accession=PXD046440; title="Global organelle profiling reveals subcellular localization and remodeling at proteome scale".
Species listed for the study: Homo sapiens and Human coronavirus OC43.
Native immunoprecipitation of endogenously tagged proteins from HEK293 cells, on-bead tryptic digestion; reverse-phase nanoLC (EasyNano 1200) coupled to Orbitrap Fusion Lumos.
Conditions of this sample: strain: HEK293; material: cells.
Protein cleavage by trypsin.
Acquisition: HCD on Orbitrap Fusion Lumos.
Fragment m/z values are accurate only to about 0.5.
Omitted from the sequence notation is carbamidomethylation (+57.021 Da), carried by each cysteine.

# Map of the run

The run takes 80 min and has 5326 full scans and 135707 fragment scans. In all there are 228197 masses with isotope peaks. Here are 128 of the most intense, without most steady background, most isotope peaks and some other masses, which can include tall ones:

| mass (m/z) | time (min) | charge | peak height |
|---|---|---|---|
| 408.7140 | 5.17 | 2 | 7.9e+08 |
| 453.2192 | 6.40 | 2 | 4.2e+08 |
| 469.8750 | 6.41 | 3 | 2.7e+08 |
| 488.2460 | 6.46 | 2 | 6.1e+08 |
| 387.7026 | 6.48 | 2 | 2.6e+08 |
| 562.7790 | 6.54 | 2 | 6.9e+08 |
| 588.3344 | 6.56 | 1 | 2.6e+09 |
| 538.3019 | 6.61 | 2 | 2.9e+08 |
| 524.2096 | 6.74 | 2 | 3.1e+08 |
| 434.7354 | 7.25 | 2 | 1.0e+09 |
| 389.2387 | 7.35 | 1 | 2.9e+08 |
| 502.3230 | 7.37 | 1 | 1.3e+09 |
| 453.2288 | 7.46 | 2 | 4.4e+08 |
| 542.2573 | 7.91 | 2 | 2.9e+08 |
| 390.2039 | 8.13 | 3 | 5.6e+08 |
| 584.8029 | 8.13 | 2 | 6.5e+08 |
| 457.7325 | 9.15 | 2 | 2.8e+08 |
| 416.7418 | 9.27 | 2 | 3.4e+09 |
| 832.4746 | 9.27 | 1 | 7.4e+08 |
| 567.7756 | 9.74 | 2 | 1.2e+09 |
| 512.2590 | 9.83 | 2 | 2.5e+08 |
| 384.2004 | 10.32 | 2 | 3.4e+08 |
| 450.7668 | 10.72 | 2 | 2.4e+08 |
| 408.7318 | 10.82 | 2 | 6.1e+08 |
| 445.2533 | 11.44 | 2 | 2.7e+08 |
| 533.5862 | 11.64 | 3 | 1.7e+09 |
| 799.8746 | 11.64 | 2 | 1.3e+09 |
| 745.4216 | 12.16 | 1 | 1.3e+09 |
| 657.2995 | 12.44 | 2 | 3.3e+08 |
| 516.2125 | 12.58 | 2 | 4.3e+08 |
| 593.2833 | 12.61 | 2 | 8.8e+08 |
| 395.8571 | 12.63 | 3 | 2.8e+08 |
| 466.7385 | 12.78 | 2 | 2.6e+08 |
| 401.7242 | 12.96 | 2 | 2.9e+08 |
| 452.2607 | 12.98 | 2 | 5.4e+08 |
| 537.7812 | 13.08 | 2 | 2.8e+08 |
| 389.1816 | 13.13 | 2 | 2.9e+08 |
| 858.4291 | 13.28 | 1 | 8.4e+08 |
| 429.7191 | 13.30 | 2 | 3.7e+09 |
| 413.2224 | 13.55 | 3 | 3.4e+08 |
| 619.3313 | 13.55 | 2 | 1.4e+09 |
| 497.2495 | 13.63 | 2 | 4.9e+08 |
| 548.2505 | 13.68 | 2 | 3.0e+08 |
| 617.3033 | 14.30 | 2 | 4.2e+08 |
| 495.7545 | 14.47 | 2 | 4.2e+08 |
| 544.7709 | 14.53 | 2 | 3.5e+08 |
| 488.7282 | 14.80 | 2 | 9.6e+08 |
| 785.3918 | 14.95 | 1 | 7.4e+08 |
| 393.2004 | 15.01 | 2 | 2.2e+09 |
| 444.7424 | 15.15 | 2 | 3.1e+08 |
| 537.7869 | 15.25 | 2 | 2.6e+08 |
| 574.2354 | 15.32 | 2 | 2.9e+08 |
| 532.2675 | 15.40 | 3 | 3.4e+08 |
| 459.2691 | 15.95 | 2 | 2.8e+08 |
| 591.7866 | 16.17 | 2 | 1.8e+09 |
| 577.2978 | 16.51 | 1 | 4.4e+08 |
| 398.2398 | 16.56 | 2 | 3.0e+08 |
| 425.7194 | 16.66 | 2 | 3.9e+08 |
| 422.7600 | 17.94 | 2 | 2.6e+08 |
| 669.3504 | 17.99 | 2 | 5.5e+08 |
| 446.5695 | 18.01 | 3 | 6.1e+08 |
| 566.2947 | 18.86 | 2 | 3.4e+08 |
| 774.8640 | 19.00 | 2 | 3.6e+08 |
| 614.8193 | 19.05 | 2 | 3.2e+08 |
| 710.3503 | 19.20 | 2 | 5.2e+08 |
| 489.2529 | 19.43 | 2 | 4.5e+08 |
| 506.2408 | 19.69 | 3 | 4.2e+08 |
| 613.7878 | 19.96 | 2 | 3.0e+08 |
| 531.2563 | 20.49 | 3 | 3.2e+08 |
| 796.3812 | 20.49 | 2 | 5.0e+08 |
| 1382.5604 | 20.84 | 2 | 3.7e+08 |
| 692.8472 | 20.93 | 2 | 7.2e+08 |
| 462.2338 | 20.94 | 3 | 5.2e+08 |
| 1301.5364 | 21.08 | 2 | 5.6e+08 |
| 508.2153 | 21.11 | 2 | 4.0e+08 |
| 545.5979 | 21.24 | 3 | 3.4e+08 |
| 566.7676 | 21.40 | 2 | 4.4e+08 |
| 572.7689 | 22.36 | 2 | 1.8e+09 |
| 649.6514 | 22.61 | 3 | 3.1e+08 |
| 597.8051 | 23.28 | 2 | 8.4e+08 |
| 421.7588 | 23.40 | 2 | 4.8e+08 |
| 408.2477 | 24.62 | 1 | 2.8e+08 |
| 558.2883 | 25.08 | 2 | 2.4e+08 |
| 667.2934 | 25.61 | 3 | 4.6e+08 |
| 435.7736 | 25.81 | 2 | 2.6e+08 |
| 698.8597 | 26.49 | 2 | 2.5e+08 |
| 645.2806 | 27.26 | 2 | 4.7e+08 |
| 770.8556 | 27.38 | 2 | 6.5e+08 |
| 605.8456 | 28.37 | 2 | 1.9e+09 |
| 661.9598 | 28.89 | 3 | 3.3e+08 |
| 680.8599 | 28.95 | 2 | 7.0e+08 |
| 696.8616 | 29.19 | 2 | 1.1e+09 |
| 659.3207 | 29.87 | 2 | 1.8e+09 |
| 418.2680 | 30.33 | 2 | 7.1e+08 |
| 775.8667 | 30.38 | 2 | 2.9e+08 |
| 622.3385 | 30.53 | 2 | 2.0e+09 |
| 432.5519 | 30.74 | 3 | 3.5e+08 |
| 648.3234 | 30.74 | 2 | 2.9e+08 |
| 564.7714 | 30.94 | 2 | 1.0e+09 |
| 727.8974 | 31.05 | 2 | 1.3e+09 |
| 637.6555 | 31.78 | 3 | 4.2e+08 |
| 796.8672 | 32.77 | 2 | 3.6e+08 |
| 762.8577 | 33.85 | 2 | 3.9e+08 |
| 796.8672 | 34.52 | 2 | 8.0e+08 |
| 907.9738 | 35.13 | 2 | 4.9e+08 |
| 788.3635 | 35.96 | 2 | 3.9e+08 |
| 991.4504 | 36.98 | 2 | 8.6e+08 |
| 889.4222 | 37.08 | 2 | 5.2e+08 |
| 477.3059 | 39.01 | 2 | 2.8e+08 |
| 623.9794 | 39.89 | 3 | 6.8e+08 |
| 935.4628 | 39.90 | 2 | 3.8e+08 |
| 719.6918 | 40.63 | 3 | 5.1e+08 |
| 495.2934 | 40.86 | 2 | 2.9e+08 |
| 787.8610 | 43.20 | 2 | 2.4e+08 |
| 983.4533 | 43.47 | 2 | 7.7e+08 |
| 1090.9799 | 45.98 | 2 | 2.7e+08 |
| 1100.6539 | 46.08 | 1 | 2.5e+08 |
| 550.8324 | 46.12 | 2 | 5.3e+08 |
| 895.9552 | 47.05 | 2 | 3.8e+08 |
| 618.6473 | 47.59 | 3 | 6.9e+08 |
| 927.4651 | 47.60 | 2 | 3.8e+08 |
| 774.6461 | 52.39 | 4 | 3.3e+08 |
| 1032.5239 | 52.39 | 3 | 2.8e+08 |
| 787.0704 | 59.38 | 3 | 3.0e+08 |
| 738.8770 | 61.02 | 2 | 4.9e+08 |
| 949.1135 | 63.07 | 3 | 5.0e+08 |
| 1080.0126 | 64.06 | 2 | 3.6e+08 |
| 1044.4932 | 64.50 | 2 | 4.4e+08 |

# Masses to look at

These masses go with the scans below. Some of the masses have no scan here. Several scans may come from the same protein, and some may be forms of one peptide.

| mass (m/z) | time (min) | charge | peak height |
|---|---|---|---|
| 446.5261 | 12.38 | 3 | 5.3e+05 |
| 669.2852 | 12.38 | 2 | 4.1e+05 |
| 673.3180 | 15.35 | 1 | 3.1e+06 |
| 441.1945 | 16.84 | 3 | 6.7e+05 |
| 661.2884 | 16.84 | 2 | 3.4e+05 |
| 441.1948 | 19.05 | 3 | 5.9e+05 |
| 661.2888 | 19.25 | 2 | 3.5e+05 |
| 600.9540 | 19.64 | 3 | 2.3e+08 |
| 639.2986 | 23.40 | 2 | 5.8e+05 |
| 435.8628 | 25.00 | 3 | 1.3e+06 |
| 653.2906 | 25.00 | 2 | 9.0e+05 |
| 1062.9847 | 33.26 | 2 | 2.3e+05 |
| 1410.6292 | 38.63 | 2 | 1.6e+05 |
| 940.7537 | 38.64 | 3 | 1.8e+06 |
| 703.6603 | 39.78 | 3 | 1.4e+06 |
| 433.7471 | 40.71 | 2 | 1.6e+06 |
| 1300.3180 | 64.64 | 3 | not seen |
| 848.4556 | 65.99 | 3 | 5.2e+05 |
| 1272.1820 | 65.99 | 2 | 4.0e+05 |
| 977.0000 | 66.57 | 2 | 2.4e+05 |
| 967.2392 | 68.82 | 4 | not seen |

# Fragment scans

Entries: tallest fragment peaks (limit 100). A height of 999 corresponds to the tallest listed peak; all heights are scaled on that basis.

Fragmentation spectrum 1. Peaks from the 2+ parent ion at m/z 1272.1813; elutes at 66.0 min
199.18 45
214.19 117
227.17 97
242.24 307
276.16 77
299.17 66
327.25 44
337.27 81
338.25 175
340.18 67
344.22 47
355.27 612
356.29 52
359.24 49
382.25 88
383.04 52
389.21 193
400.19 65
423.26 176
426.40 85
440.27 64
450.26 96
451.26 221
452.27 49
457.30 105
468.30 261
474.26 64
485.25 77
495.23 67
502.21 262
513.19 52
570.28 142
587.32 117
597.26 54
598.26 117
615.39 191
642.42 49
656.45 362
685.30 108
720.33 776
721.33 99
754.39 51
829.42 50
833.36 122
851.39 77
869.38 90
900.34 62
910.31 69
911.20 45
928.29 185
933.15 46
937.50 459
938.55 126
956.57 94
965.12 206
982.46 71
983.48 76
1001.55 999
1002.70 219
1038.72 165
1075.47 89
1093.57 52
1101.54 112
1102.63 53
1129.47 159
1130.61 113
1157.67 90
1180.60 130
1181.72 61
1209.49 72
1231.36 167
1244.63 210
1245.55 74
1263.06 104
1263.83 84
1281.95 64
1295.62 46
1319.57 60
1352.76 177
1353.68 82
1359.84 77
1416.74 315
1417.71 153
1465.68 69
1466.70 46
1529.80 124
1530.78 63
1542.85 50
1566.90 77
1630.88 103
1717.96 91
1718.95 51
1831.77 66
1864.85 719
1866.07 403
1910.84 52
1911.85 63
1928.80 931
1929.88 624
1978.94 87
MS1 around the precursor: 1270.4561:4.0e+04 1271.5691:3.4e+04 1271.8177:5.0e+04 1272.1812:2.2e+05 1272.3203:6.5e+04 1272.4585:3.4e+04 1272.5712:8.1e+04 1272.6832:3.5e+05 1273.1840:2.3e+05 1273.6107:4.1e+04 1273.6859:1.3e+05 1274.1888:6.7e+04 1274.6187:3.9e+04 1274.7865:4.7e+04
Assignment: QLLLFPNSTIGDSGVPALPSLTM(ox)R (99%)
From: RAF proto-oncogene serine/threonine-protein kinase (RAF1, P04049)
Ions assigned: 423.26: y3, 720.33: y6, 833.36: y7, 1001.55: y9, 1157.67: y11, 1244.63: y12, 1359.84: y13, 1416.74: y14, 1529.80: y15, 1630.88: y16, 1717.96: y17, 1928.80: y19, 965.12: y19^2, 1038.72: y20^2, 242.24: b2, 355.27: b3, 468.30: b4, 615.39: b5, 1542.85: b15, 983.48: y9-18, 337.27: b3-18, 338.25: b3-17, 450.26: b4-18, 451.26: b4-17, 597.26: b5-18, 598.26: b5-17, 214.19: a2, 327.25: a3, 440.27: a4, 587.32: a5, 1263.06: precursor-18^2, 356.29: b3+i, 452.27: b4-17+i, 721.33: y6+i, 1002.70: y9+i, 1245.55: y12+i, 1417.71: y14+i, 1530.78: y15+i, 1718.95: y17+i, 1929.88: y19+i

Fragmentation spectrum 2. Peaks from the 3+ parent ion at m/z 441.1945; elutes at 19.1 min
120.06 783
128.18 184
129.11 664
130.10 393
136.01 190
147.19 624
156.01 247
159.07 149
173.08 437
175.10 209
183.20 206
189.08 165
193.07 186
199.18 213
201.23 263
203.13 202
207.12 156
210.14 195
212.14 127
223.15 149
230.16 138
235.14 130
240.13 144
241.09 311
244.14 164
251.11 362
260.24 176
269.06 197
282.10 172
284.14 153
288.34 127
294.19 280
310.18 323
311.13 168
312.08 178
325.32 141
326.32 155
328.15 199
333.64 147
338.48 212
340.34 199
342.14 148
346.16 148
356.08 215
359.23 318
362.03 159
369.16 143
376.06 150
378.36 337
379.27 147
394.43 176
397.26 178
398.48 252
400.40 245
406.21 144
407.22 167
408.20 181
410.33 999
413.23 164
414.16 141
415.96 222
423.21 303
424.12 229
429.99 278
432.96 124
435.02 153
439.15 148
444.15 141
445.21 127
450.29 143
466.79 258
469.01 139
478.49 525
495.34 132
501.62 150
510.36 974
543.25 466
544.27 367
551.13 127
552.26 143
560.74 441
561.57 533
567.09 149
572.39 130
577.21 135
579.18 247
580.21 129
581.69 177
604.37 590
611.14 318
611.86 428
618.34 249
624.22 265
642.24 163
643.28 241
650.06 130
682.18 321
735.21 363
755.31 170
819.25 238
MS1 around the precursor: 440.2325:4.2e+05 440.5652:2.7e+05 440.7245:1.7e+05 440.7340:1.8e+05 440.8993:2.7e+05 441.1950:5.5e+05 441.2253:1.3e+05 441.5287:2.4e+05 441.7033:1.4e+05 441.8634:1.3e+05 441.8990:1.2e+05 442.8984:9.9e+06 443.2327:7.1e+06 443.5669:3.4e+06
Assignment: NGMSLHDCLM(ox)K (99%)
From: RAF proto-oncogene serine/threonine-protein kinase (RAF1, P04049)
Ions assigned: 147.19: y1, 294.19: y2, 407.22: y3, 682.18: y5, 819.25: y6, 410.33: y6^2, 466.79: y7^2, 510.36: y8^2, 604.37: y10^2, 755.31: b7, 378.36: b7^2, 129.11: y1-18

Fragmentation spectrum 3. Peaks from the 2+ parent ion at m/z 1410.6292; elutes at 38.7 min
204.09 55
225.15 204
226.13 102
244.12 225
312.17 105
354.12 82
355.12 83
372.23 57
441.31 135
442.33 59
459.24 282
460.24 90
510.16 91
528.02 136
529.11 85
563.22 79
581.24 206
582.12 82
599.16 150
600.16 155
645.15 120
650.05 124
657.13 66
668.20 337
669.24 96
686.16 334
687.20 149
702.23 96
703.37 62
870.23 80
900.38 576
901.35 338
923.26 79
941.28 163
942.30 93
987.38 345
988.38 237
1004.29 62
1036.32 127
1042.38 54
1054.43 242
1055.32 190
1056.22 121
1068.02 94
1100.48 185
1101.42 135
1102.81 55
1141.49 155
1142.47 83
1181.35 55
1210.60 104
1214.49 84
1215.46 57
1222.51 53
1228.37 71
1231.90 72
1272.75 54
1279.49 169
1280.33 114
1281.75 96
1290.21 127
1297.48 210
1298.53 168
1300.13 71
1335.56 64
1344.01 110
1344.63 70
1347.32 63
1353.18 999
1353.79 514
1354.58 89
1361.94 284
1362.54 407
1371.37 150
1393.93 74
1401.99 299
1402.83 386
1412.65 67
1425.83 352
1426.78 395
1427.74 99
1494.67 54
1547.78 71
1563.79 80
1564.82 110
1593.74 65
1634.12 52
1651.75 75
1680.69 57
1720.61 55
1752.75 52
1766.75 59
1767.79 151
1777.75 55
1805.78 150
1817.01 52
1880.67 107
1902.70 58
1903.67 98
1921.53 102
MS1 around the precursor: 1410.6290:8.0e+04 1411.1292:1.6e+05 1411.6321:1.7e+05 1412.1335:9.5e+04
Assignment: SHSESASPSALSSS(ph)PNNLSPTGWSQPK (90%) or SHSESASPSALSS(ph)SPNNLSPTGWSQPK (5%)
Localization is not certain.
From: RAF proto-oncogene serine/threonine-protein kinase (RAF1, P04049)
Ions assigned under the best match: 244.12: y2, 372.23: y3, 459.24: y4, 645.15: y5, 702.23: y6, 900.38: y8, 987.38: y9, 1100.48: y10, 1214.49: y11, 1425.83: y13, 1766.75: y16, 1068.02: y20^2, 225.15: b2, 312.17: b3, 528.02: b5, 599.16: b6, 686.16: b7, 870.23: b9, 941.28: b10, 1054.43: b11, 1141.49: b12, 1228.37: b13, 1720.61: b17, 354.12: y3-18, 355.12: y3-17, 1494.67: y14-98, 510.16: b5-18, 581.24: b6-18, 668.20: b7-18, 923.26: b10-18, 1036.32: b11-18, 1297.48: b14-98, 1902.70: b19-18, 1903.67: b19-17, 460.24: y4+i, 582.12: b6-18+i, 669.24: b7-18+i, 687.20: b7+i, 901.35: y8+i, 942.30: b10+i, 988.38: y9+i, 1055.32: b11+i, 1101.42: y10+i, 1142.47: b12+i, 1215.46: y11+i

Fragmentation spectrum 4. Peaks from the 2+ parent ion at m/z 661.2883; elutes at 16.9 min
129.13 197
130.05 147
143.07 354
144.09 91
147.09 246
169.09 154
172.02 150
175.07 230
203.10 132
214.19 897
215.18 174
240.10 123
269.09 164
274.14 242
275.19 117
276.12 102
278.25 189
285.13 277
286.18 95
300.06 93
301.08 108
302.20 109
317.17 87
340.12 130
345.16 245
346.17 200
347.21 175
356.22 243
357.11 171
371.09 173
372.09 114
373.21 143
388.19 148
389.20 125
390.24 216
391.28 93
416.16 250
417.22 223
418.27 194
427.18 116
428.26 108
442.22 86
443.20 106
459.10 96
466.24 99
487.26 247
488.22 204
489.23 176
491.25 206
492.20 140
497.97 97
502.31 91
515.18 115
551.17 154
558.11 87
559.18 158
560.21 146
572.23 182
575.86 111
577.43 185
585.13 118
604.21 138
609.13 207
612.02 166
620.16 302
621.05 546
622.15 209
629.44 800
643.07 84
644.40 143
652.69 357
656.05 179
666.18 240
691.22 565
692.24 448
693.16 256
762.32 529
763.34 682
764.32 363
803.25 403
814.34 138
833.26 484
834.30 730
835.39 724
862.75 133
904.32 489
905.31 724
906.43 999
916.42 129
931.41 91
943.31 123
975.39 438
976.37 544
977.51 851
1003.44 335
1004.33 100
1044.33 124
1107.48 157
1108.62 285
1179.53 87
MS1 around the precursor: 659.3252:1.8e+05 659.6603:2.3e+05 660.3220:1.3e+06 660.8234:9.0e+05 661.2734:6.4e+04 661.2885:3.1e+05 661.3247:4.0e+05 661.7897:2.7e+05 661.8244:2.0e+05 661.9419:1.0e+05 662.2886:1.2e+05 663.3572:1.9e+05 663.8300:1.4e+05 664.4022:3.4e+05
Assignment: NGM(ox)SLHDCLMK (90%)
From: RAF proto-oncogene serine/threonine-protein kinase (RAF1, P04049)
Ions assigned: 147.09: y1, 278.25: y2, 551.17: y4, 666.18: y5, 803.25: y6, 916.42: y7, 1003.44: y8, 575.86: y9^2, 172.02: b2, 931.41: b8, 1044.33: b9, 129.13: y1-18, 373.21: y3-18, 301.08: b3-18, 302.20: b3-17, 388.19: b4-18, 502.31: y8^2 or b5-17, 652.69: precursor-18^2, 1004.33: y8+i

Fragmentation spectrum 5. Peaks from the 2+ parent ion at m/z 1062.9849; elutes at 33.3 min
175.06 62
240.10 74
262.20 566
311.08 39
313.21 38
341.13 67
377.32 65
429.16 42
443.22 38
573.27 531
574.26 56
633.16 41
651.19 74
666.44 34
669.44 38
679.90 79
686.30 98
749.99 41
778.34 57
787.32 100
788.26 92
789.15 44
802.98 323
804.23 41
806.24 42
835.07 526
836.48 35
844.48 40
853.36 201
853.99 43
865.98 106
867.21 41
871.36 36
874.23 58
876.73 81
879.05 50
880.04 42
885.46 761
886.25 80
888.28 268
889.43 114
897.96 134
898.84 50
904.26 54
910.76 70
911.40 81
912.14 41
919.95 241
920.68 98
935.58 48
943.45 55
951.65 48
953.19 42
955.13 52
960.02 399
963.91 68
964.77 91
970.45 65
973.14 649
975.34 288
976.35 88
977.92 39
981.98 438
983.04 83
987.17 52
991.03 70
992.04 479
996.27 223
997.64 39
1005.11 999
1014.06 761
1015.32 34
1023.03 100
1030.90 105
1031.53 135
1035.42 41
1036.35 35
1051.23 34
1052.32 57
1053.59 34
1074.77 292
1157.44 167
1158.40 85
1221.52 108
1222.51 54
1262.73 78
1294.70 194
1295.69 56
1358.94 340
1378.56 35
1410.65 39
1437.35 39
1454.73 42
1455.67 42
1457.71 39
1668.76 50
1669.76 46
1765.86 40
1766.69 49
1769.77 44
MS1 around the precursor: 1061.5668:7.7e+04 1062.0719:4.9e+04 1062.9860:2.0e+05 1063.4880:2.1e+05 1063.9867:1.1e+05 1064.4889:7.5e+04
Assignment: STS(ph)TPNVHM(ox)VSTTLPVDSR (45%) or S(ph)TSTPNVHM(ox)VSTTLPVDSR (45%) or STST(ph)PNVHM(ox)VSTTLPVDSR (10%)
Localization is not certain.
From: RAF proto-oncogene serine/threonine-protein kinase (RAF1, P04049)
Ions assigned under the best match: 175.06: y1, 262.20: y2, 377.32: y3, 573.27: y5, 686.30: y6, 787.32: y7, 888.28: y8, 975.34: y9, 1074.77: y10, 1221.52: y11, 1358.94: y12, 679.90: y12^2, 1457.71: y13, 1668.76: y15, 835.07: y15^2, 1769.77: y16, 885.46: y16^2, 904.26: b8, 1051.23: b9, 871.36: y8-17, 919.95: y17-98^2, 960.02: y17-18^2, 970.45: y18-98^2, 651.19: b6-17, 806.24: b8-98, 1052.32: b10-98, 1454.73: b14-98, 865.98: b16-18^2, 1765.86: b17-98, 429.16: a4, 1014.06: precursor-98^2, 574.26: y5+i, 889.43: y8+i, 976.35: y9+i, 1222.51: y11+i, 1455.67: b14-98+i, 1669.76: y15+i, 1766.69: b17-98+i

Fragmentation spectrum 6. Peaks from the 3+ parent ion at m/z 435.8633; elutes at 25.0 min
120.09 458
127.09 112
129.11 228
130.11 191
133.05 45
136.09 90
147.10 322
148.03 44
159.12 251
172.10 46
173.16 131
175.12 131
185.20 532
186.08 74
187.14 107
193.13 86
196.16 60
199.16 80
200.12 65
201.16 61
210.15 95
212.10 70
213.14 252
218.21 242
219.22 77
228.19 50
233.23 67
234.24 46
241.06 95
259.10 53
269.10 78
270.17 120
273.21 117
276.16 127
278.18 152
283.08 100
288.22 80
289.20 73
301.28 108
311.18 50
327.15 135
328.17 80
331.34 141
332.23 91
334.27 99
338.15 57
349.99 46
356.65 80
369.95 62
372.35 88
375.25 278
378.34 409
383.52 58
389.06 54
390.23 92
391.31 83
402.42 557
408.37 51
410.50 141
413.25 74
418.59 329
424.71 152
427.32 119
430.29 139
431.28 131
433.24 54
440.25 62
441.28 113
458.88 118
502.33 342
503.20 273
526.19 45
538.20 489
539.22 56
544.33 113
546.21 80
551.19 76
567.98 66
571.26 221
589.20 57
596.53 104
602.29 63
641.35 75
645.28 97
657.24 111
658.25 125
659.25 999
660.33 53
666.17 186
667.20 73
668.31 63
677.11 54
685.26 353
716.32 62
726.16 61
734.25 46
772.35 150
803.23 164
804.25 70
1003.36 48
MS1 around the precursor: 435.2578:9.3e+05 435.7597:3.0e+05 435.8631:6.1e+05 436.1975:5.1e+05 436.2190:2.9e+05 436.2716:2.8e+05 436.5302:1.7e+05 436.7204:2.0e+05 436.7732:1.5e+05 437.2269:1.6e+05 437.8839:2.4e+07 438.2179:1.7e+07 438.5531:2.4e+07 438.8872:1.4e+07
Against scan 2, this peptide measures about 15.99 Da lighter. The peaks in common include that scan's b7^2 and y1. Moved by the same mass, divided by the ion's charge: scan 2's y2 to 278.18, y5 to 666.17, y6 to 803.23, y6^2 to 402.42, y7^2 to 458.88.
Assignment: NGMSLHDCLMK (99%)
From: RAF proto-oncogene serine/threonine-protein kinase (RAF1, P04049)
Ions assigned: 147.10: y1, 278.18: y2, 551.19: y4, 276.16: y4^2, 666.17: y5, 803.23: y6, 402.42: y6^2, 458.88: y7^2, 1003.36: y8, 502.33: y8^2, 567.98: y9^2, 596.53: y10^2, 172.10: b2, 390.23: b4, 378.34: b7^2, 129.11: y1-18, 571.26: b10-18^2, 667.20: y5+i, 804.25: y6+i

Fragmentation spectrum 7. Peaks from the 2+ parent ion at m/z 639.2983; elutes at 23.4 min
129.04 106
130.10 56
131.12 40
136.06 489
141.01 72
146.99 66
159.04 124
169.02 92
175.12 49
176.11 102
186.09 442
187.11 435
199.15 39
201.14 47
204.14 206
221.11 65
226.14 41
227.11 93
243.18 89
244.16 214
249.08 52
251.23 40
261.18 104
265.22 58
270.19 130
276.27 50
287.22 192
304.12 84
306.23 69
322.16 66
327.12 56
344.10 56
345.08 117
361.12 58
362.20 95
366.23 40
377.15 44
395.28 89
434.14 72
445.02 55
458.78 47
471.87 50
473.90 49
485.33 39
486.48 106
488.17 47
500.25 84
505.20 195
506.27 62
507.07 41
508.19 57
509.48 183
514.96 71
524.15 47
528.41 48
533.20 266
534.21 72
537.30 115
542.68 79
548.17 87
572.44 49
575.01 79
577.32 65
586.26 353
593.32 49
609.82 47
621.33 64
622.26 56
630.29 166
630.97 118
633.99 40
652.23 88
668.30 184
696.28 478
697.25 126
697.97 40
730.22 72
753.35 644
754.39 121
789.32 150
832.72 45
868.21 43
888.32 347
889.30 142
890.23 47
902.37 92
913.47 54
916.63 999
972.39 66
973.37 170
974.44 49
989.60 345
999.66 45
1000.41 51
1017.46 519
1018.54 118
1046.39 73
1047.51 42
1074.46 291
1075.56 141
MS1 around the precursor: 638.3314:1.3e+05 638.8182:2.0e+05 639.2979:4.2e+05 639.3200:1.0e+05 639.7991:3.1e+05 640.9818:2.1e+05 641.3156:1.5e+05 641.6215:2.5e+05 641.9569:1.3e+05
Assignment: RYNVYGYTGQG (99%)
From: Serine/threonine-protein kinase PRP4 homolog (PRP4K, Q13523)
Ions assigned: 204.14: y2, 261.18: y3, 362.20: y4, 434.14: b3, 533.20: b4, 696.28: b5, 753.35: b6, 1017.46: b8, 1074.46: b9, 186.09: y2-18, 243.18: y3-18, 244.16: y3-17, 344.10: y4-18, 345.08: y4-17, 508.19: y5-17, 1000.41: b8-17, 129.04: a1, 505.20: a4, 668.30: a5, 630.29: precursor-18^2, 136.06: Imm-Y, 534.21: b4+i, 697.25: b5+i, 754.39: b6+i, 1018.54: b8+i, 1075.56: b9+i

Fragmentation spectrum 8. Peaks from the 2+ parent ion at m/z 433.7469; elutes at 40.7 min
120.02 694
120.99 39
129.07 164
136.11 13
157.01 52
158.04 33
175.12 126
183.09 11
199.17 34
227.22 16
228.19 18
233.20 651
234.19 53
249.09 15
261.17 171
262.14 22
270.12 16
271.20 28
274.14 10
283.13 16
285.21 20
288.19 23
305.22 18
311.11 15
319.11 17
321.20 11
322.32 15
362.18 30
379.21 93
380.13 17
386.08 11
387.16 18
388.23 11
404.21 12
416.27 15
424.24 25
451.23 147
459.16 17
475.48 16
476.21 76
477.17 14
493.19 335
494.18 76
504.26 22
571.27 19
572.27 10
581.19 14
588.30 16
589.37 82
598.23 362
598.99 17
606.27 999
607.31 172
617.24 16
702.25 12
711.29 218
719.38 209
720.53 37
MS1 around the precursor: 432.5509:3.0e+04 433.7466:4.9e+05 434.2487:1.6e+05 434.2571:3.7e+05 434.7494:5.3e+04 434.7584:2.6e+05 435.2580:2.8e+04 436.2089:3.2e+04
Assignment: FLLNGFR (98%)
From: RAF proto-oncogene serine/threonine-protein kinase (RAF1, P04049)
Ions assigned: 175.12: y1, 379.21: y3, 493.19: y4, 606.27: y5, 719.38: y6, 261.17: b2, 157.01: y1-18, 362.18: y3-17, 476.21: y4-17, 589.37: y5-17, 233.20: a2, 380.13: y3+i, 477.17: y4-17+i, 494.18: y4+i, 607.31: y5+i, 720.53: y6+i

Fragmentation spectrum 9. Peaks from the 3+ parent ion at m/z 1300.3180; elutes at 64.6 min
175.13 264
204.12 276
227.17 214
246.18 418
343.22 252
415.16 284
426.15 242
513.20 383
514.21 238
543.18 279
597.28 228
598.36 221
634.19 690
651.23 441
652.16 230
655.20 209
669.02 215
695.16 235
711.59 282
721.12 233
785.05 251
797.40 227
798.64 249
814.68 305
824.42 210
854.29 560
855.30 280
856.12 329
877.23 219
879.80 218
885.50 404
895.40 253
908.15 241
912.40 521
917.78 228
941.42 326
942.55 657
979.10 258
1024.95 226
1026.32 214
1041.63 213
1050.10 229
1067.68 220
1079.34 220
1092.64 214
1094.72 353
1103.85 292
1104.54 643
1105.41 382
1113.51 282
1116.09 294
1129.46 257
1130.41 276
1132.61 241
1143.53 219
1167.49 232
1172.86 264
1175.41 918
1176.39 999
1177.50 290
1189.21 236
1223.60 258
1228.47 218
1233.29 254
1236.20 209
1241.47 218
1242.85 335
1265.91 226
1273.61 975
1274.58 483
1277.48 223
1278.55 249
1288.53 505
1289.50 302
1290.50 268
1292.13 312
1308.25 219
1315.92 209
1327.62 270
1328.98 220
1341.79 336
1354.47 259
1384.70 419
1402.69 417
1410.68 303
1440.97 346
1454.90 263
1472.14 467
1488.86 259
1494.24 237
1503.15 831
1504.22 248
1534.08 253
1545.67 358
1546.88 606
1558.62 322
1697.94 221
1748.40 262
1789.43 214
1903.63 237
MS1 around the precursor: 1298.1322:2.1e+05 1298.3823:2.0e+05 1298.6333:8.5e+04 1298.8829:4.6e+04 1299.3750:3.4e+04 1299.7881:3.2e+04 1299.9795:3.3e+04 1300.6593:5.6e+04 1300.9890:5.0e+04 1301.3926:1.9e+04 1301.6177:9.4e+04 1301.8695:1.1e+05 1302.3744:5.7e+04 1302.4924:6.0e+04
Assignment: ALTQVLSQANTGGVQSTLLLNNEGSLLAYSGYGDTDAR via the M+1 peak (35%) or ALTQVLSQANTGGVQSTLLLNN(deam)EGSLLAYSGYGDTDAR (20%) or ALTQVLSQANTGGVQSTLLLN(deam)NEGSLLAYSGYGDTDAR (15%) or ALTQVLSQAN(deam)TGGVQSTLLLNNEGSLLAYSGYGDTDAR (10%) or none of these (20%)
From: Ragulator complex protein LAMTOR2 (LAMTOR2, Q9Y2Q5), if the peptide is right
Ions assigned under the best match: 175.13: y1, 246.18: y2, 634.19: y6, 797.40: y7, 854.29: y8, 941.42: y9, 1104.54: y10, 1175.41: y11, 1288.53: y12, 1545.67: y15, 1328.98: y25^2, 513.20: b5, 912.40: b9, 1241.47: b13, 824.42: b8-17, 895.40: b9-17, 1167.49: b12-17, 1223.60: b13-18, 855.30: y8+i, 1105.41: y10+i, 1289.50: y12+i

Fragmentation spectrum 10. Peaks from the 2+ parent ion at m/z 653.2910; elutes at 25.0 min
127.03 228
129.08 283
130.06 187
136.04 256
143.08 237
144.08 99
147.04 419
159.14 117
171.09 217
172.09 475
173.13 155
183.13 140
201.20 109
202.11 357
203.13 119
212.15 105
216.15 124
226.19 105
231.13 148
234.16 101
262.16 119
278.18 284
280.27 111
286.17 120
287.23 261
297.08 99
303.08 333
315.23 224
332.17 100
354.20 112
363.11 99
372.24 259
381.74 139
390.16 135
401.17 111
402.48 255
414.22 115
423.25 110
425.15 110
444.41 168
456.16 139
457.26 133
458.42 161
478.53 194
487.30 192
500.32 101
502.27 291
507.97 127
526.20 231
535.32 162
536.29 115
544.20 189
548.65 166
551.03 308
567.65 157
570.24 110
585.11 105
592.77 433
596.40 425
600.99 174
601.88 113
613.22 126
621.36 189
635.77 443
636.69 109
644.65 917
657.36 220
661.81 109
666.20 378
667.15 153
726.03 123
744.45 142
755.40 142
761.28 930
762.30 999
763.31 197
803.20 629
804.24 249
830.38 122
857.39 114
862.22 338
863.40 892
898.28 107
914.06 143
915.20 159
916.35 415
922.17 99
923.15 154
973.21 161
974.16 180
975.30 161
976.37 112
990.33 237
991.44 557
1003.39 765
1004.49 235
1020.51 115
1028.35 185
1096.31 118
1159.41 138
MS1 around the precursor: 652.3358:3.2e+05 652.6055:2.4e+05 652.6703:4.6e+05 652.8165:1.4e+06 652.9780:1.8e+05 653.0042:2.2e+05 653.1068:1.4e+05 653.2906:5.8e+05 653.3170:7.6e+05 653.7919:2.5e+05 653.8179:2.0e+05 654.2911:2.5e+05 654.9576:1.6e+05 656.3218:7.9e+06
Same neutral mass as scan 6, at another charge and at about the same time. Recurring here: scan 6's y2, y4, y5, y6, y8, y8^2, y9^2 and y10^2.
Assignment: NGMSLHDCLMK (99%)
From: RAF proto-oncogene serine/threonine-protein kinase (RAF1, P04049)
Ions assigned: 147.04: y1, 278.18: y2, 551.03: y4, 666.20: y5, 803.20: y6, 916.35: y7, 1003.39: y8, 502.27: y8^2, 567.65: y9^2, 596.40: y10^2, 172.09: b2, 303.08: b3, 390.16: b4, 915.20: b8, 1028.35: b9, 1159.41: b10, 129.08: y1-18, 898.28: b8-17, 644.65: precursor-18^2, 667.15: y5+i, 804.24: y6+i, 1004.49: y8+i

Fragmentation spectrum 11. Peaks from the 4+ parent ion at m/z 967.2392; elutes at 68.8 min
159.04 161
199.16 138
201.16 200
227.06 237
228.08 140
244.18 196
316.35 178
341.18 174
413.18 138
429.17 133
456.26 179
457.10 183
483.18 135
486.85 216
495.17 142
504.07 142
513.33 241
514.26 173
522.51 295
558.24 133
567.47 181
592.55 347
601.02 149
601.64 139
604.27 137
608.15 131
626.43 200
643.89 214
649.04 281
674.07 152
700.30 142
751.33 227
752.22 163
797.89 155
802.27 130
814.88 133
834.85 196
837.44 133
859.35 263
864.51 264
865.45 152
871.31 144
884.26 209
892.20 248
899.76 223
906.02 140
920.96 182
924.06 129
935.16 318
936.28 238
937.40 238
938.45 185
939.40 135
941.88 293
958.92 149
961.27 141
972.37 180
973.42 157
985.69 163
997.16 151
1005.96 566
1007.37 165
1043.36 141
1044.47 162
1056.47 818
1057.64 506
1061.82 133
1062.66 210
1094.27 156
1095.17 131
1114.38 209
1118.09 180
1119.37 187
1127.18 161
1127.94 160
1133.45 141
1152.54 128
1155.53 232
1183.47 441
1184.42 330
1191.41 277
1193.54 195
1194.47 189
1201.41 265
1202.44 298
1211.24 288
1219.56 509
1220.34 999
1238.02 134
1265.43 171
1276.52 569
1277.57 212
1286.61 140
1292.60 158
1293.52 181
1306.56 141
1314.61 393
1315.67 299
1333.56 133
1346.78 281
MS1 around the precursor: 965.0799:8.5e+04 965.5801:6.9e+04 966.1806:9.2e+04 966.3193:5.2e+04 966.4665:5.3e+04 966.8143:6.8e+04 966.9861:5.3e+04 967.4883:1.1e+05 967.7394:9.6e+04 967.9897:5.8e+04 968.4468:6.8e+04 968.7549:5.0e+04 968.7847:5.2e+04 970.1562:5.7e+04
Assignment: ARLDWNTDAASLIGEELQVDFLDHVPLTTHNFAR via the M+1 peak (95%)
From: RAF proto-oncogene serine/threonine-protein kinase (RAF1, P04049)
Ions assigned: 1056.47: y9, 1155.53: y10, 1292.60: y11, 1005.96: y17^2, 1219.56: y21^2, 1276.52: y22^2, 341.18: b3, 456.26: b4, 429.17: b7^2, 972.37: b8, 486.85: b8^2, 1043.36: b9, 1114.38: b10, 1201.41: b11, 1314.61: b12, 1183.47: b11-18, 159.04: Imm-W, 1057.64: y9+i, 1184.42: b11-18+i, 1315.67: b12+i

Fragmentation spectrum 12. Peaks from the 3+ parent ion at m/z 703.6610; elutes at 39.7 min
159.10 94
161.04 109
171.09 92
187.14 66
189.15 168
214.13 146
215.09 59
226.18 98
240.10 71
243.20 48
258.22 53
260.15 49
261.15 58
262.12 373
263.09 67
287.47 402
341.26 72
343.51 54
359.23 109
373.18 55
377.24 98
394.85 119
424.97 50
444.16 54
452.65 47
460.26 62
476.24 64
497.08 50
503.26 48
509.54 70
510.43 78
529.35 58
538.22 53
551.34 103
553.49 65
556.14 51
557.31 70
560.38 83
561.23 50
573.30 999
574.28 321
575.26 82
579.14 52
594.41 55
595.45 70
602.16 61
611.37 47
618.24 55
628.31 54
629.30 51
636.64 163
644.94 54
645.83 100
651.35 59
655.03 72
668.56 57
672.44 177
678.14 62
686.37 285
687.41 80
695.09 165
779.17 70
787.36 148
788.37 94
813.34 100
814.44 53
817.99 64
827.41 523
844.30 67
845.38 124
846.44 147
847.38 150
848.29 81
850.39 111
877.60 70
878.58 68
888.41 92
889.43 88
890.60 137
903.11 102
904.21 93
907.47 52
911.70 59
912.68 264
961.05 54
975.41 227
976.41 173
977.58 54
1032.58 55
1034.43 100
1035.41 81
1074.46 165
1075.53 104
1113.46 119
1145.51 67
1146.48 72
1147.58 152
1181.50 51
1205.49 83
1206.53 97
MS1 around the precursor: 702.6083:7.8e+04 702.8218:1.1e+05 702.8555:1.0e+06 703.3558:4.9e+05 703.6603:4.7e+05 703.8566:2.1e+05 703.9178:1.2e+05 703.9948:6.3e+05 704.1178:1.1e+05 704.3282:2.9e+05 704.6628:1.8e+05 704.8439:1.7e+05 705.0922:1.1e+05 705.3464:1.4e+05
Assignment: STS(ph)TPNVHMVSTTLPVDSR (60%) or STST(ph)PNVHMVSTTLPVDSR (35%)
Localization is not certain.
From: RAF proto-oncogene serine/threonine-protein kinase (RAF1, P04049)
Ions assigned under the best match: 262.12: y2, 377.24: y3, 476.24: y4, 573.30: y5, 287.47: y5^2, 686.37: y6, 787.36: y7, 888.41: y8, 975.41: y9, 1074.46: y10, 1205.49: y11, 827.41: y15^2, 877.60: y16^2, 961.05: y17^2, 452.65: b8^2, 611.37: b11^2, 171.09: b2-18, 161.04: a2, 189.15: b2 or y3^2, 359.23: y3-18 or b4-98, 574.28: y5+i, 687.41: y6+i, 788.37: y7+i, 976.41: y9+i, 1075.53: y10+i

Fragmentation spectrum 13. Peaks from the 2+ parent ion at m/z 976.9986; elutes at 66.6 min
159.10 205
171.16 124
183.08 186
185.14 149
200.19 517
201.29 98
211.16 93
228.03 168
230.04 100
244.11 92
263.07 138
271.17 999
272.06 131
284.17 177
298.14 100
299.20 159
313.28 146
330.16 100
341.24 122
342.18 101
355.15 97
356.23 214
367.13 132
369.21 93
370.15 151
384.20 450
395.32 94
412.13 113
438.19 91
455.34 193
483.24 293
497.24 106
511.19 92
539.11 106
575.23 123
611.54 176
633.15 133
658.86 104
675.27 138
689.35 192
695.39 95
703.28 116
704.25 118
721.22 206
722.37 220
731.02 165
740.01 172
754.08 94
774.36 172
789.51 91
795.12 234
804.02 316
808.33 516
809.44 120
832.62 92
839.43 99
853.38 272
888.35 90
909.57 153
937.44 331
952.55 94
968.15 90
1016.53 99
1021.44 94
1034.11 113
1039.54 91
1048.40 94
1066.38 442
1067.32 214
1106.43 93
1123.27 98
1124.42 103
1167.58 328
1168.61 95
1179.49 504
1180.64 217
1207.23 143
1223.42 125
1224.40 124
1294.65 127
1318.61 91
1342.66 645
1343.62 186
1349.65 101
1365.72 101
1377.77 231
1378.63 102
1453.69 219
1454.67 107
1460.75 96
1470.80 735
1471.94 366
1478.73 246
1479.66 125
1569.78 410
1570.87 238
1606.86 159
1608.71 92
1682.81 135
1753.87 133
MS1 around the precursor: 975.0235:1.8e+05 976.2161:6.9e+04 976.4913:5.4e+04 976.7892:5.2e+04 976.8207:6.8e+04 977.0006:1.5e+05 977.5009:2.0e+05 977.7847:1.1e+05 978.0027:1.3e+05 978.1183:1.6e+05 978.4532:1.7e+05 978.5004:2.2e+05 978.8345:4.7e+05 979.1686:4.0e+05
Assignment: AQALVQYLEEPLTQVAAS, carrying a sodium ion in place of a proton (+21.982 Da) at an undetermined site (90%)
From: Ragulator complex protein LAMTOR2 (LAMTOR2, Q9Y2Q5)
Ions assigned: 689.35: y7, 937.44: y9, 1066.38: y10, 1179.49: y11, 1342.66: y12, 1470.80: y13, 1569.78: y14, 1682.81: y15, 1753.87: y16, 200.19: b2, 271.17: b3, 384.20: b4, 483.24: b5, 774.36: b7, 1016.53: b9, 1167.58: b10, 1377.77: b12, 1478.73: b13, 1606.86: b14, 159.10: y2-18, 1453.69: y13-17, 183.08: b2-17, 367.13: b4-17, 1460.75: b13-18, 356.23: a4, 455.34: a5, 968.15: precursor-18^2, 1067.32: y10+i, 1168.61: b10+i, 1180.64: y11+i, 1343.62: y12+i, 1378.63: b12+i, 1454.67: y13-17+i, 1471.94: y13+i, 1479.66: b13+i, 1570.87: y14+i

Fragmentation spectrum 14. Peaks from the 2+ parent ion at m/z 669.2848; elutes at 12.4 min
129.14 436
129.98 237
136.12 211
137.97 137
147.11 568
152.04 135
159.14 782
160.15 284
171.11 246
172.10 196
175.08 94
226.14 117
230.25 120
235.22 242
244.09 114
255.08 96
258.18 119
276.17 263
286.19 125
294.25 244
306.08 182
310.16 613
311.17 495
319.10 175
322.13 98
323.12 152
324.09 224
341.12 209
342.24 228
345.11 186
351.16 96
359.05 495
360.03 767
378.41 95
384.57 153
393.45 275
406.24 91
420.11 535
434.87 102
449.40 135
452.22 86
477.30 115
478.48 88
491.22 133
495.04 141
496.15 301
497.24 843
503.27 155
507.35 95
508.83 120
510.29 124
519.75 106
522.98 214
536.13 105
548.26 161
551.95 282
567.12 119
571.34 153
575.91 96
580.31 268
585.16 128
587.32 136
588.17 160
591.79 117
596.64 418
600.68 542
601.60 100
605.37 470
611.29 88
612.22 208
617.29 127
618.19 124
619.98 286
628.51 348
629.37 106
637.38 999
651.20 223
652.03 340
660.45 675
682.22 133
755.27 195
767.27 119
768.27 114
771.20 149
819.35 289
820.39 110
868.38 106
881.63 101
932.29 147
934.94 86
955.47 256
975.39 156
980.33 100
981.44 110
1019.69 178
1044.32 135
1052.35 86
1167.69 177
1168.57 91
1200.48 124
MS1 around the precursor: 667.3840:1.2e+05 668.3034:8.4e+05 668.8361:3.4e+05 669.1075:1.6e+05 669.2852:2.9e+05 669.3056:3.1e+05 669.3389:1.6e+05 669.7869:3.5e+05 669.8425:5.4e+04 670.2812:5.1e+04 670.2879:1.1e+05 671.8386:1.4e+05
Compared with scan 4, this peptide measures about 15.99 Da heavier. Recurring here: scan 4's b9 and y1. Shifted by that mass: scan 4's y2 to 294.25, y4 to 567.12, y5 to 682.22, y6 to 819.35, y7 to 932.29.
Assignment: NGM(ox)SLHDCLM(ox)K (90%)
From: RAF proto-oncogene serine/threonine-protein kinase (RAF1, P04049)
Ions assigned: 147.11: y1, 294.25: y2, 567.12: y4, 682.22: y5, 819.35: y6, 932.29: y7, 319.10: b3, 406.24: b4, 771.20: b7, 1044.32: b9, 129.14: y1-18, 276.17: y2-18, 660.45: precursor-18^2, 820.39: y6+i

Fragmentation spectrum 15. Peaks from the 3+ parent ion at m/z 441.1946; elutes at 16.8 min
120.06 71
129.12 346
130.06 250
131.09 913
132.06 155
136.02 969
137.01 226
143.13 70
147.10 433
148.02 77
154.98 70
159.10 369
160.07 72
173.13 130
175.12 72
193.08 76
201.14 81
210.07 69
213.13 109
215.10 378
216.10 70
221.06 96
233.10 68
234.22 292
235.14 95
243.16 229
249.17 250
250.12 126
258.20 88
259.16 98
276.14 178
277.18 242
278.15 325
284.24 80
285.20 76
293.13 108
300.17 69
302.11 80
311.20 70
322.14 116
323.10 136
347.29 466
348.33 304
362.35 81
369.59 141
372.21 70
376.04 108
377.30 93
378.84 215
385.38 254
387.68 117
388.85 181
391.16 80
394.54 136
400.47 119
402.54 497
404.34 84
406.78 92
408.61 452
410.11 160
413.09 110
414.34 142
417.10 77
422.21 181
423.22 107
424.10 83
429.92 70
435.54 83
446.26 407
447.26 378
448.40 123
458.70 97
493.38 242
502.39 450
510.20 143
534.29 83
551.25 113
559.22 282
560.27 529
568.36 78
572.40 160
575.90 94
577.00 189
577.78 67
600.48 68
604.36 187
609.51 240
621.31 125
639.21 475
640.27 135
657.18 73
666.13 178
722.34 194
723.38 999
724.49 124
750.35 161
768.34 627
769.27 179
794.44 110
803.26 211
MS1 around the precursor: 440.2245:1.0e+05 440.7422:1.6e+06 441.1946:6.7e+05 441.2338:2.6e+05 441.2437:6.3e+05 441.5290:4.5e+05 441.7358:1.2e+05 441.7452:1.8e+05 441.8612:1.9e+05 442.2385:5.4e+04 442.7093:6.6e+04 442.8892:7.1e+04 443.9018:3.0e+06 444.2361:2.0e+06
Same neutral mass as scan 4, in a different charge state and at about the same time. Shared peaks include that scan's y1, y2, y4, y6 and y9^2.
Assignment: NGM(ox)SLHDCLMK (99%)
From: RAF proto-oncogene serine/threonine-protein kinase (RAF1, P04049)
Ions assigned: 147.10: y1, 278.15: y2, 391.16: y3, 551.25: y4, 803.26: y6, 402.54: y6^2, 458.70: y7^2, 502.39: y8^2, 575.90: y9^2, 604.36: y10^2, 129.12: y1-18, 154.98: b2-17, 302.11: b3-17

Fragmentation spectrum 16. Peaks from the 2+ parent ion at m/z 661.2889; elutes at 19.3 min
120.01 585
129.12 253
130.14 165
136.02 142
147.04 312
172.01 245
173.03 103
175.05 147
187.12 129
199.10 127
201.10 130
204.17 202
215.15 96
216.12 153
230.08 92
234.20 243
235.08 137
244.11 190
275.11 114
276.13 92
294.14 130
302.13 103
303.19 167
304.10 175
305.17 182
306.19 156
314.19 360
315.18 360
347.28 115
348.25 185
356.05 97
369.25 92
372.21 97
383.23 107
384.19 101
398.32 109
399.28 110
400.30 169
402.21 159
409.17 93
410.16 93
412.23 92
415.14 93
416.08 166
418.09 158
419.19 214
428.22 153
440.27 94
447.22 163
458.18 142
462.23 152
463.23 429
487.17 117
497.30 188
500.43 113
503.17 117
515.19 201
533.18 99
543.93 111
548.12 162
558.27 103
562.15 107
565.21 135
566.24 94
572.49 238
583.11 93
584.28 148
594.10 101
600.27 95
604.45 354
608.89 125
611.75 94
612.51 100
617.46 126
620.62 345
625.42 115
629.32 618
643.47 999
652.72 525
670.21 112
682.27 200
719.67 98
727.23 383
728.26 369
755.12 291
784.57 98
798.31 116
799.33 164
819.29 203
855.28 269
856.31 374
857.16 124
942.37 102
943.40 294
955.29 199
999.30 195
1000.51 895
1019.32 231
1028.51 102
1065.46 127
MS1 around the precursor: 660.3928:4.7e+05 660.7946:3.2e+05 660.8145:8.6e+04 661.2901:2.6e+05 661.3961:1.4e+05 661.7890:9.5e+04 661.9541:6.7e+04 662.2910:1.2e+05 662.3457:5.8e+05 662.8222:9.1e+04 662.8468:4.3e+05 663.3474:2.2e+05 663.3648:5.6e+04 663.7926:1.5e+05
The same neutral mass as scan 2, in a different charge state and at about the same time. The peaks in common include scan 2's y1, y2, y5, y6, y6^2 and y10^2.
Assignment: NGMSLHDCLM(ox)K (90%)
From: RAF proto-oncogene serine/threonine-protein kinase (RAF1, P04049)
Ions assigned: 147.04: y1, 294.14: y2, 682.27: y5, 819.29: y6, 410.16: y6^2, 1019.32: y8, 604.45: y10^2, 172.01: b2, 303.19: b3, 503.17: b5, 275.11: a3

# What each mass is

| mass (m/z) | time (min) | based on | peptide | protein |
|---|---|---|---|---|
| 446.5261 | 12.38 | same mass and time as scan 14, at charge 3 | NGM(ox)SLHDCLM(ox)K | RAF1 |
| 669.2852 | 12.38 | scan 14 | NGM(ox)SLHDCLM(ox)K | RAF1 |
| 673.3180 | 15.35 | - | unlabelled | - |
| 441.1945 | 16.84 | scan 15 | NGM(ox)SLHDCLMK | RAF1 |
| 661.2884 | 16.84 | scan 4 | NGM(ox)SLHDCLMK | RAF1 |
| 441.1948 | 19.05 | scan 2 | NGMSLHDCLM(ox)K | RAF1 |
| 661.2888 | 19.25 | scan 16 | NGMSLHDCLM(ox)K | RAF1 |
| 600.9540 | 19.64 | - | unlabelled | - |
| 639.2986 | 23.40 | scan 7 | RYNVYGYTGQG | PRP4K |
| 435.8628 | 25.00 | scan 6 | NGMSLHDCLMK | RAF1 |
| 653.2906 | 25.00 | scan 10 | NGMSLHDCLMK | RAF1 |
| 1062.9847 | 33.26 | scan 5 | STS(ph)TPNVHM(ox)VSTTLPVDSR (site uncertain) | RAF1 |
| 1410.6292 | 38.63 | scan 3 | SHSESASPSALSSS(ph)PNNLSPTGWSQPK (site uncertain) | RAF1 |
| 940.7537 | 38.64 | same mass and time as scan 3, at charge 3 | SHSESASPSALSSS(ph)PNNLSPTGWSQPK (site uncertain) | RAF1 |
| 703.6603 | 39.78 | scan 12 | STS(ph)TPNVHMVSTTLPVDSR (site uncertain) | RAF1 |
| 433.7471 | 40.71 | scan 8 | FLLNGFR | RAF1 |
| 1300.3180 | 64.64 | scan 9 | ALTQVLSQANTGGVQSTLLLNNEGSLLAYSGYGDTDAR via the M+1 peak (only a guess) | LAMTOR2, if the peptide is right |
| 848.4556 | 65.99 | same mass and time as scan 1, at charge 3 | QLLLFPNSTIGDSGVPALPSLTM(ox)R | RAF1 |
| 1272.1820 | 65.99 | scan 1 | QLLLFPNSTIGDSGVPALPSLTM(ox)R | RAF1 |
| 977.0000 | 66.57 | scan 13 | AQALVQYLEEPLTQVAAS with a sodium ion in place of a proton (+21.982 Da) (unlocalised) | LAMTOR2 |
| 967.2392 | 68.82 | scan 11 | ARLDWNTDAASLIGEELQVDFLDHVPLTTHNFAR via the M+1 peak | RAF1 |

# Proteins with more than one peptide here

- Scans 1, 2, 3, 4, 5, 6, 8, 10, 11, 12, 14, 15 and 16: 6 peptides of RAF proto-oncogene serine/threonine-protein kinase (RAF1, P04049). These scans cover residues 74-84, 110-143, 158-164, 192-215, 257-275 and 283-309 of its 648 residues.